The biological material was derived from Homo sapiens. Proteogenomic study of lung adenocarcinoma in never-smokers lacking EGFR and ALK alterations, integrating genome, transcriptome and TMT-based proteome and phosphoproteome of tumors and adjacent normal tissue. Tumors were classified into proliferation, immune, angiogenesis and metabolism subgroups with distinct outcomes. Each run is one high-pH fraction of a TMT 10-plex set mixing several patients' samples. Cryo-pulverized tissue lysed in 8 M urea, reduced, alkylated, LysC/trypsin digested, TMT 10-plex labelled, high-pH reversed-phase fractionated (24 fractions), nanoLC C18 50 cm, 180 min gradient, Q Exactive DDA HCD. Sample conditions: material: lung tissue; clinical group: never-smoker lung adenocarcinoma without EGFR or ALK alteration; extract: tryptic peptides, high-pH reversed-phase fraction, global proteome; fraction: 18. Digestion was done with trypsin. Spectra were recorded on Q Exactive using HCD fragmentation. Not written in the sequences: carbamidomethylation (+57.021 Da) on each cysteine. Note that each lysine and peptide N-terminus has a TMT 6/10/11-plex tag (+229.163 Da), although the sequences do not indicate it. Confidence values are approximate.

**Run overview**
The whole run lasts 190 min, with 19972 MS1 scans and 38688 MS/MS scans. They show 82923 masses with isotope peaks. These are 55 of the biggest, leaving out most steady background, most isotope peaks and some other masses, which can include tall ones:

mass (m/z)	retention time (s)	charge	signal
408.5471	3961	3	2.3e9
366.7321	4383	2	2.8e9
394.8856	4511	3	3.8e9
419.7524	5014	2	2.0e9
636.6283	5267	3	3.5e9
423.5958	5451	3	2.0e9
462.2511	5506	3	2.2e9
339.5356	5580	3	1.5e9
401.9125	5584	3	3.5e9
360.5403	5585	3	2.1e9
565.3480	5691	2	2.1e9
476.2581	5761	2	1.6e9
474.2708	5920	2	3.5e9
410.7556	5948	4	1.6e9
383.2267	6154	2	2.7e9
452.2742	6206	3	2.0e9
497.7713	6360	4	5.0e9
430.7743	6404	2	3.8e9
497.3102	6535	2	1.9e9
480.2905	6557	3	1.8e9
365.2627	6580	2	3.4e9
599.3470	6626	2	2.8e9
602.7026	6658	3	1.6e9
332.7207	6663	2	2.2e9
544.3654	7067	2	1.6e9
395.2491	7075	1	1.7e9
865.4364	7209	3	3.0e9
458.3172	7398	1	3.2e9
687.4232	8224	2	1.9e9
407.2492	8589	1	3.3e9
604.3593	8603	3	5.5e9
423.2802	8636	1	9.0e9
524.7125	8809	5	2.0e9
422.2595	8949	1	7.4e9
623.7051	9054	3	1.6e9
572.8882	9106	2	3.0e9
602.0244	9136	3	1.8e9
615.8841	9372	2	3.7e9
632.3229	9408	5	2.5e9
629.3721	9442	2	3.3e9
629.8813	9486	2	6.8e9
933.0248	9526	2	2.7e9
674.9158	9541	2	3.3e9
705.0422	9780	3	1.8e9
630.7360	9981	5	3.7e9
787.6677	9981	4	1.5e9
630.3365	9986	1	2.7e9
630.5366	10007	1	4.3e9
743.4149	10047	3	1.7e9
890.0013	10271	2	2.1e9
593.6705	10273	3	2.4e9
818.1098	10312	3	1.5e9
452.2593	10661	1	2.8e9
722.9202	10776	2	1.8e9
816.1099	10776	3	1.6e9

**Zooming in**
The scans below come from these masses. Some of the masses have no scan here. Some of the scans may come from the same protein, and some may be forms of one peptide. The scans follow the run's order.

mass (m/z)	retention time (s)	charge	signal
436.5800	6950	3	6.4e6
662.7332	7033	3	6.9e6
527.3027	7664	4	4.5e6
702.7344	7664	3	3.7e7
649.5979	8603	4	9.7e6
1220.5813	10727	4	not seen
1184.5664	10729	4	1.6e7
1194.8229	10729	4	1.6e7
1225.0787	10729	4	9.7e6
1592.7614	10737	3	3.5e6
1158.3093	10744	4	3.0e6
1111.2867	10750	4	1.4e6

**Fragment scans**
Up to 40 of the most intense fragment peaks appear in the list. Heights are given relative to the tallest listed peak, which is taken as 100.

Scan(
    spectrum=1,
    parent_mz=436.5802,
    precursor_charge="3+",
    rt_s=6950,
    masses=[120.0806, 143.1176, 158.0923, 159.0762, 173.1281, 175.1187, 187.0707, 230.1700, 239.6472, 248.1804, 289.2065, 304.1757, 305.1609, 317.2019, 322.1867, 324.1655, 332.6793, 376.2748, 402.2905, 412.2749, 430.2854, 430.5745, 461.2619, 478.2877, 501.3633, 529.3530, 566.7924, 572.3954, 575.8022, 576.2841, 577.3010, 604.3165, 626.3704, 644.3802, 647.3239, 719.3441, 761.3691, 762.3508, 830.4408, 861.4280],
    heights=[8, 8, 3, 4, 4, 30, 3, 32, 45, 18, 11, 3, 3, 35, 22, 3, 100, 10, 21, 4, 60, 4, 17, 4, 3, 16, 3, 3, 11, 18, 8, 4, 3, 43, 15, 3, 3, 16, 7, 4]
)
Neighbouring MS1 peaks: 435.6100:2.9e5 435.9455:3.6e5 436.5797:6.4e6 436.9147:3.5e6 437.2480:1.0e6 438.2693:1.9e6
Sequence: SLVDADRFR
Estimated confidence: firm
Ion assignments:
y5++ 332.6793
b2 430.2854
y3++ 239.6472
b4 644.3802
b1 317.2019
whole tag 230.1700
y1 175.1187
y2 322.1867
a2 402.2905
y4-NH3 576.2841
y3-NH3 461.2619
y6-NH3 762.3508
b3 529.3530
y5-NH3 647.3239
a1 289.2065
imm(F) 120.0806
b6 830.4408
internal DA-CO 159.0762
y3 478.2877
y7-NH3 861.4280
b2-H2O 412.2749
prec-H2O+++ 430.5745
y1-NH3 158.0923
y2-NH3 305.1609
a3 501.3633
b4-H2O 626.3704
y6-H2O 761.3691
internal DA 187.0707
y5-NH3++ 324.1655
y2-H2O 304.1757

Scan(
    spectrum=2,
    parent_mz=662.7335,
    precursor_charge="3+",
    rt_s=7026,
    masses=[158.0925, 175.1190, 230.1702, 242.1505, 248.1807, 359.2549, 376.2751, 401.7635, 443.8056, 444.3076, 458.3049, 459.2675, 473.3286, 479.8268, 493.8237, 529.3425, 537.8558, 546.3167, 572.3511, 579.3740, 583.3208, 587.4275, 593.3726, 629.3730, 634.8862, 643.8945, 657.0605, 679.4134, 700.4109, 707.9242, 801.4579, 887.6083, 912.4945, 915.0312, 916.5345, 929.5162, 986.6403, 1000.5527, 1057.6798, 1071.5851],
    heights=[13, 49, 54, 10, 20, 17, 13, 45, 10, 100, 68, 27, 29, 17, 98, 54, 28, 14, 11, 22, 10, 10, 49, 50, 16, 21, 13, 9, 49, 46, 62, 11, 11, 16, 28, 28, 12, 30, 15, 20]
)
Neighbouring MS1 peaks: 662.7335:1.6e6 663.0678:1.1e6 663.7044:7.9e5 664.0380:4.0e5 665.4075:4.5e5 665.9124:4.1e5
Sequence: KGTGIAAQTAGIAAAAR
Estimated confidence: firm
Ion assignments:
b6++ 493.8237
b5++ 458.3049
y9 801.4579
whole tag 230.1702
b7++ 529.3425
y7 629.3730
y1 175.1190
y8 700.4109
b8++ 593.3726
b11++ 707.9242
b4++ 401.7635
y11 1000.5527
y10 929.5162
y5 459.2675
b9++ 643.8945
y12 1071.5851
b9-H2O++ 634.8862
b7 1057.6798
prec-NH3+++ 657.0605
y1-NH3 158.0925
b6 986.6403
y10-NH3 912.4945
y6 572.3511
internal GIA 242.1505
b1 587.4275
b10++ 679.4134

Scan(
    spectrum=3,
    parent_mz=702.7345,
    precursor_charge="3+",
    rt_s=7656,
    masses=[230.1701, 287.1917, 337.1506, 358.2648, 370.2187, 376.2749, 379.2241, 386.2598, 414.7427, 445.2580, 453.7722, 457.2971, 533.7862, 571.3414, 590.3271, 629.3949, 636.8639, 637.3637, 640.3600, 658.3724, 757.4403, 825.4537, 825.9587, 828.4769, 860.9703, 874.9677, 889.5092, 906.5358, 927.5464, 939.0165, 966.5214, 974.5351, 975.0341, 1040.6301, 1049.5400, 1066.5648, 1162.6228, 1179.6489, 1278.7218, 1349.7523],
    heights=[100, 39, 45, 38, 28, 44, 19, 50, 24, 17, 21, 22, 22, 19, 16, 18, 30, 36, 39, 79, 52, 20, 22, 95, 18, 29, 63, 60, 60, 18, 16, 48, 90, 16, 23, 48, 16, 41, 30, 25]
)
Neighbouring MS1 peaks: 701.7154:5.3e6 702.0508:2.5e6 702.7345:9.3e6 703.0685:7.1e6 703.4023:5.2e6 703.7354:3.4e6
Sequence: GVAGGSVAVLCPYNRK
Estimated confidence: firm
Ion assignments:
whole tag 230.1701
b8 828.4769
b6 658.3724
y5-NH3 889.5092
y5 906.5358
b9 927.5464
b7 757.4403
b2 386.2598
y6 1066.5648
y1 376.2749
y7 1179.6489
b1 287.1917
b6-H2O 640.3600
a2 358.2648
y8 1278.7218
y9 1349.7523
y6-NH3 1049.5400
b3 457.2971
y6++ 533.7862
y13++ iso1 825.9587
y5++ 453.7722
y13++ 825.4537
b5 571.3414
y3-NH3 629.3949
y14++ 860.9703
y5-NH3++ 445.2580
b10 1040.6301
y7++ 590.3271
y7-NH3 1162.6228

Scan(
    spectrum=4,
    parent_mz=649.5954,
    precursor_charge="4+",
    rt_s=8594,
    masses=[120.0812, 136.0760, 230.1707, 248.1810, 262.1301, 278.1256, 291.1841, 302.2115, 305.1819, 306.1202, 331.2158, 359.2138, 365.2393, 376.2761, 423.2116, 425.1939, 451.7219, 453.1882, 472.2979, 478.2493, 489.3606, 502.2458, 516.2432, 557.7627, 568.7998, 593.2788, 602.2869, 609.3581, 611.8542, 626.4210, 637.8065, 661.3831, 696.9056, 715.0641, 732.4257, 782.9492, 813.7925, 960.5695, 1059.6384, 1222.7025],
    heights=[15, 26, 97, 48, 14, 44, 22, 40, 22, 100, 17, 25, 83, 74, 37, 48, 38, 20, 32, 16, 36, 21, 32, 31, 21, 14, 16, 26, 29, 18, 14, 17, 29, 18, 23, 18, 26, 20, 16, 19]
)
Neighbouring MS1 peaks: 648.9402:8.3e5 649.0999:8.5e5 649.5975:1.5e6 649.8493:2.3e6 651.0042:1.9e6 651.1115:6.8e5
Sequence: Q[Ammonia-loss]GHFYGETAAVYVAVEERK
Estimated confidence: fair
Ion assignments:
whole tag 230.1707
y1 376.2761
b6++ 451.7219
b5++ 423.2116
b7++ 516.2432
b8-H2O++ 557.7627
y8++ 611.8542
y10++ 696.9056
imm(Y) 136.0760
y11++ 732.4257
y6 960.5695
y8 1222.7025
y12++ 782.9492
y3++ 331.2158
y9++ 661.3831
y7 1059.6384
b9++ 602.2869
imm(F) 120.0812
b10++ 637.8065
b9-H2O++ 593.2788

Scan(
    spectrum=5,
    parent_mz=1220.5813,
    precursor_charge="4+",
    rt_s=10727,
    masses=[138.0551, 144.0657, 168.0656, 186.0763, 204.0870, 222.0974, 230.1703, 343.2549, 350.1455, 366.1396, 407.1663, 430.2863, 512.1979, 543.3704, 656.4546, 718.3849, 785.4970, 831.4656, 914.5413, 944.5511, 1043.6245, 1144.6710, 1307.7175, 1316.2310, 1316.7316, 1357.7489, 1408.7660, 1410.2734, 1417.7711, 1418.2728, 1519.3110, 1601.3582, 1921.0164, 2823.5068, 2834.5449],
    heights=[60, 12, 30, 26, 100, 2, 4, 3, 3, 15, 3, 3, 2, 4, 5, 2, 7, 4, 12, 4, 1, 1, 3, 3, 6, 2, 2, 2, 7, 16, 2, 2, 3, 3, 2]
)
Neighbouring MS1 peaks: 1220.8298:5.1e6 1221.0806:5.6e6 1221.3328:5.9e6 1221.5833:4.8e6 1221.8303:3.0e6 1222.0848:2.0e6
Sequence: LSLLEEPGNGTFTVILNQLTSR carrying about 2247 Da of N-glycan of unsettled composition, taking the precursor as the M+1 isotope peak
Estimated confidence: good
Ion assignments:
HexNAc oxonium 204.0870
HexNAc fragment oxonium 138.0551
HexNAc-2H2O oxonium 168.0656
HexNAc-H2O oxonium 186.0763
Y1++ iso1 1418.2728
HexHexNAc oxonium 366.1396
b6 914.5413
HexNAc fragment oxonium 144.0657
b5 785.4970
Y1++ 1417.7711
Y0++ iso1 1316.7316
b4 656.4546
b3 543.3704
y7 831.4656
y8 944.5511
whole tag 230.1703
Y0++ 1316.2310
b1 343.2549
b2 430.2863
y6 718.3849
Y2++ 1519.3110
HexHexNAcFuc oxonium 512.1979
Y1 2834.5449
y9 1043.6245
y10 1144.6710

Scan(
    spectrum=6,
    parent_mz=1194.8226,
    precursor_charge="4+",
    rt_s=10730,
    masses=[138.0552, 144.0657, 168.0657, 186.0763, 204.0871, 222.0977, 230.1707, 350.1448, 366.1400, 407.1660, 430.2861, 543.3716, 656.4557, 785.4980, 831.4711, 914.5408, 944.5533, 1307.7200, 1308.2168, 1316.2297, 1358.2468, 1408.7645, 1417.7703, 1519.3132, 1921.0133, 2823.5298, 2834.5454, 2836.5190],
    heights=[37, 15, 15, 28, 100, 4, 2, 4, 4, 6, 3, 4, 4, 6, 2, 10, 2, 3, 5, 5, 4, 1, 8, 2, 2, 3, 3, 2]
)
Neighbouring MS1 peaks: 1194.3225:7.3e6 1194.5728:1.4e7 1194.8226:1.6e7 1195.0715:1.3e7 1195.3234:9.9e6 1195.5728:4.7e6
Sequence: LSLLEEPGNGTFTVILNQLTSR plus an N-glycan near 2143 Da; its composition is open, taking the precursor as the M+2 isotope peak
Estimated confidence: good
Ion assignments:
HexNAc oxonium 204.0871
HexNAc fragment oxonium 138.0552
HexNAc-H2O oxonium 186.0763
HexNAc-2H2O oxonium 168.0657
HexNAc fragment oxonium 144.0657
b6 914.5408
Y1++ 1417.7703
b5 785.4980
Y0++ 1316.2297
b4 656.4557
HexHexNAc oxonium 366.1400
b3 543.3716
b2 430.2861
Y1 2834.5454
y8 944.5533
whole tag 230.1707
Y2++ 1519.3132
y7 831.4711

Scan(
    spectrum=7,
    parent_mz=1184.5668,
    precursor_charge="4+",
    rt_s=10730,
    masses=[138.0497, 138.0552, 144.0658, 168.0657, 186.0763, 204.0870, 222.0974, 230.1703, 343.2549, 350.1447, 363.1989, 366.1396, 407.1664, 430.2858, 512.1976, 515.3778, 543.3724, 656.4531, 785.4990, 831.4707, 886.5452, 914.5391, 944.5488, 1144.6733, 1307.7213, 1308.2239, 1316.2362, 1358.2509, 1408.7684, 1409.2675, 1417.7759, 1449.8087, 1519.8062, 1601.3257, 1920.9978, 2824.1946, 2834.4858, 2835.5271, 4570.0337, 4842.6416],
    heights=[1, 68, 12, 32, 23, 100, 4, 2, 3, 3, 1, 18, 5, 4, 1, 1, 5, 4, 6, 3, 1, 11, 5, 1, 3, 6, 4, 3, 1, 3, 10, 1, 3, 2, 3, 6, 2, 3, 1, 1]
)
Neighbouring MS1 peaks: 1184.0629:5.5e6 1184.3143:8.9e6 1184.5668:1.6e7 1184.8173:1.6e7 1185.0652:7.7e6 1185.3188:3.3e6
Sequence: LSLLEEPGNGTFTVILNQLTSR with an N-glycan of about 2102 Da, composition not settled, taking the precursor as the M+2 isotope peak
Estimated confidence: good
Ion assignments:
HexNAc oxonium 204.0870
HexNAc fragment oxonium 138.0552
HexNAc-2H2O oxonium 168.0657
HexNAc-H2O oxonium 186.0763
HexHexNAc oxonium 366.1396
HexNAc fragment oxonium 144.0658
b6 914.5391
Y1++ 1417.7759
b5 785.4990
y8 944.5488
b3 543.3724
b4 656.4531
Y0++ 1316.2362
b2 430.2858
b1 343.2549
y7 831.4707
whole tag 230.1703
a3 515.3778
y10 1144.6733
HexHexNAcFuc oxonium 512.1976
y3 363.1989
y13 1449.8087
a6 886.5452

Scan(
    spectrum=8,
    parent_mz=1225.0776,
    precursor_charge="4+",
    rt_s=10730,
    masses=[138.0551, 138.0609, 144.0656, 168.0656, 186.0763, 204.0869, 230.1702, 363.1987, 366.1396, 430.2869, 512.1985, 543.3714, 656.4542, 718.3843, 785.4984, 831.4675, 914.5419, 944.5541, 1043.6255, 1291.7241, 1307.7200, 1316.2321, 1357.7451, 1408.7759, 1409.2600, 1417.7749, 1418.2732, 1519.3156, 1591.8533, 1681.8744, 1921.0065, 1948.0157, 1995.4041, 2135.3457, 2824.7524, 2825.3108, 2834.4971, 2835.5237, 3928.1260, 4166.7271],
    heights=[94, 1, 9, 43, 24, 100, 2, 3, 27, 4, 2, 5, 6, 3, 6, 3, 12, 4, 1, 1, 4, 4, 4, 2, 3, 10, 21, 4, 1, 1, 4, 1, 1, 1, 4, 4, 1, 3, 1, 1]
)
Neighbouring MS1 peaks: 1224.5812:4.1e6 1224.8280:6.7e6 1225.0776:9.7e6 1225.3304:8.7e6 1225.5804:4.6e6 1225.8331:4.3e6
Sequence: LSLLEEPGNGTFTVILNQLTSR carrying about 2264 Da of N-glycan of unsettled composition, taking the precursor as the M+2 isotope peak
Estimated confidence: good
Ion assignments:
HexNAc oxonium 204.0869
HexNAc fragment oxonium 138.0551
HexNAc-2H2O oxonium 168.0656
HexHexNAc oxonium 366.1396
HexNAc-H2O oxonium 186.0763
Y1++ iso1 1418.2732
b6 914.5419
Y1++ 1417.7749
HexNAc fragment oxonium 144.0656
b5 785.4984
b4 656.4542
b3 543.3714
Y2++ 1519.3156
y8 944.5541
b2 430.2869
Y0++ 1316.2321
y7 831.4675
y3 363.1987
y6 718.3843
HexHexNAcFuc oxonium 512.1985
whole tag 230.1702
y9 1043.6255

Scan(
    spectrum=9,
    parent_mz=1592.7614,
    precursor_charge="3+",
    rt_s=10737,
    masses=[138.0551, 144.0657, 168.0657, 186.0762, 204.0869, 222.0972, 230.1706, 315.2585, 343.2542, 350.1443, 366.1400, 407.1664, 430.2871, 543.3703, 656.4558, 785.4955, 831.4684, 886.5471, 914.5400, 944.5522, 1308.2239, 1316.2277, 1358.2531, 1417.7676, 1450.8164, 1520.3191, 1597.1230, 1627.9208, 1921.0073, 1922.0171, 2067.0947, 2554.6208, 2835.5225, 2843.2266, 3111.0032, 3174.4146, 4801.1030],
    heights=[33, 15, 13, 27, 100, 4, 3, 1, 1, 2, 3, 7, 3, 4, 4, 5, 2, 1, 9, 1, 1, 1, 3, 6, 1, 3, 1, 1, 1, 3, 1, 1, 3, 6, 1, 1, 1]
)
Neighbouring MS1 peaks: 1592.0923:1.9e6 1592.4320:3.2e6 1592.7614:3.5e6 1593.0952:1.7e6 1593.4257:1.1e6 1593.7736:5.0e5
Sequence: LSLLEEPGNGTFTVILNQLTSR plus an N-glycan near 2143 Da; its composition is open, taking the precursor as the M+2 isotope peak
Estimated confidence: good
Ion assignments:
HexNAc oxonium 204.0869
HexNAc fragment oxonium 138.0551
HexNAc-H2O oxonium 186.0762
HexNAc fragment oxonium 144.0657
HexNAc-2H2O oxonium 168.0657
b6 914.5400
Y1++ 1417.7676
b5 785.4955
b4 656.4558
b3 543.3703
HexHexNAc oxonium 366.1400
b2 430.2871
whole tag 230.1706
y7 831.4684
Y0++ 1316.2277
b1 343.2542
a6 886.5471
y8 944.5522
a1 315.2585

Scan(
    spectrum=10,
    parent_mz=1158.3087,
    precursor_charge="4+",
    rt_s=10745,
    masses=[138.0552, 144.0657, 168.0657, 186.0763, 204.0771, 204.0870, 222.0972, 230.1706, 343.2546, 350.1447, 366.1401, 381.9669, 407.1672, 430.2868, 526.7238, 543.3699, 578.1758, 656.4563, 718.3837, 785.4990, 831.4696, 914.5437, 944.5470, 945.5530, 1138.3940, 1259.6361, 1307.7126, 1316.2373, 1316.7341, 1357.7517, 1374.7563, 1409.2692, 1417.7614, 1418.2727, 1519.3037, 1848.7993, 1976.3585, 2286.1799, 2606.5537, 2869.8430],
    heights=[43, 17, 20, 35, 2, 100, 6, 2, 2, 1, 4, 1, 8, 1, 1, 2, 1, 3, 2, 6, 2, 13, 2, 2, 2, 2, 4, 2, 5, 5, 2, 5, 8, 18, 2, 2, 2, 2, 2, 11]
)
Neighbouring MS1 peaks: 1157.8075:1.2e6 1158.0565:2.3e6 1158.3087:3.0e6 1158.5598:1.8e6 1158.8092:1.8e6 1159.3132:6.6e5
Sequence: LSLLEEPGNGTFTVILNQLTSR with an N-glycan of about 1997 Da, composition not settled, taking the precursor as the M+2 isotope peak
Estimated confidence: good
Ion assignments:
HexNAc oxonium 204.0870
HexNAc fragment oxonium 138.0552
HexNAc-H2O oxonium 186.0763
HexNAc-2H2O oxonium 168.0657
Y1++ iso1 1418.2727
HexNAc fragment oxonium 144.0657
b6 914.5437
Y1++ 1417.7614
b5 785.4990
Y0++ iso1 1316.7341
HexHexNAc oxonium 366.1401
b4 656.4563
Y2++ 1519.3037
b3 543.3699
Y0++ 1316.2373
y7 831.4696
whole tag 230.1706
y8 iso1 945.5530
y8 944.5470
y6 718.3837
b1 343.2546
b2 430.2868

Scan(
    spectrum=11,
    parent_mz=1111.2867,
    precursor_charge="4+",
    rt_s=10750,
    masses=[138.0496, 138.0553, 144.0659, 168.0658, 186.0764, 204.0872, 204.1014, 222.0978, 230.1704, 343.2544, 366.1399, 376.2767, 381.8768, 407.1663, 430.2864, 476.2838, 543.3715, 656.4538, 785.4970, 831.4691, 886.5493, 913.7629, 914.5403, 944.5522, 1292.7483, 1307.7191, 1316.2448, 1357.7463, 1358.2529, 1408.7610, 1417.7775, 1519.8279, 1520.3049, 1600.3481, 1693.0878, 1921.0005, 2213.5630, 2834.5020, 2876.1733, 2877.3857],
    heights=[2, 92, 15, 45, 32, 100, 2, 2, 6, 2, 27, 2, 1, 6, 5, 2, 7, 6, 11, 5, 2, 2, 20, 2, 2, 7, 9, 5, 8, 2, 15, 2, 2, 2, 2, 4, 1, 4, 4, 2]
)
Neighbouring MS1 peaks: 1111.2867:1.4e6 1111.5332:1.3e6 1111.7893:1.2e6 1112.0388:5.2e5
Sequence: LSLLEEPGNGTFTVILNQLTSR, glycosylated (about 1810 Da of glycan, composition uncertain), taking the precursor as the M+1 isotope peak
Estimated confidence: good
Ion assignments:
HexNAc oxonium 204.0872
HexNAc fragment oxonium 138.0553
HexNAc-2H2O oxonium 168.0658
HexNAc-H2O oxonium 186.0764
HexHexNAc oxonium 366.1399
b6 914.5403
HexNAc fragment oxonium 144.0659
Y1++ 1417.7775
b5 785.4970
b3 543.3715
whole tag 230.1704
b4 656.4538
y7 831.4691
b2 430.2864
b1 343.2544
y8 944.5522
a6 886.5493
Y3++ 1600.3481
y4 476.2838

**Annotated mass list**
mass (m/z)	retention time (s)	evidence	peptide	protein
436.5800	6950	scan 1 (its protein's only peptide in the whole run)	SLVDADRFR	GSDMB (rests on one peptide)
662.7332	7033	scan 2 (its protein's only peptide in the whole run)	KGTGIAAQTAGIAAAAR	MRPS11 (rests on one peptide)
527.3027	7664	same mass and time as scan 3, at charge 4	GVAGGSVAVLCPYNRK	PIGR
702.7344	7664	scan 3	GVAGGSVAVLCPYNRK	PIGR
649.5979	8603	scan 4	Q[Ammonia-loss]GHFYGETAAVYVAVEERK (uncertain)	PIGR, if the peptide is right
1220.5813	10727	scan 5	LSLLEEPGNGTFTVILNQLTSR carrying about 2247 Da of N-glycan of unsettled composition, taking the precursor as the M+1 isotope peak	PIGR
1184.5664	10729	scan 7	LSLLEEPGNGTFTVILNQLTSR with an N-glycan of about 2102 Da, composition not settled, taking the precursor as the M+2 isotope peak	PIGR
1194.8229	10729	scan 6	LSLLEEPGNGTFTVILNQLTSR with an N-glycan of about 2143 Da, composition not settled, taking the precursor as the M+2 isotope peak	PIGR
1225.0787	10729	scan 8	LSLLEEPGNGTFTVILNQLTSR, glycosylated (about 2264 Da of glycan, composition uncertain), taking the precursor as the M+2 isotope peak	PIGR
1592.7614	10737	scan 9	LSLLEEPGNGTFTVILNQLTSR, glycosylated (about 2143 Da of glycan, composition uncertain), taking the precursor as the M+2 isotope peak	PIGR
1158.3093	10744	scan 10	LSLLEEPGNGTFTVILNQLTSR carrying about 1997 Da of N-glycan of unsettled composition, taking the precursor as the M+2 isotope peak	PIGR
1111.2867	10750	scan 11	LSLLEEPGNGTFTVILNQLTSR carrying about 1810 Da of N-glycan of unsettled composition, taking the precursor as the M+1 isotope peak	PIGR

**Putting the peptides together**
- Scans 3, 5, 6, 7, 8, 9, 10 and 11: 2 peptides of Polymeric immunoglobulin receptor (PIGR, P01833). These scans cover residues 361-376 and 413-434 of its 764 residues. Scan 4 may belong here too.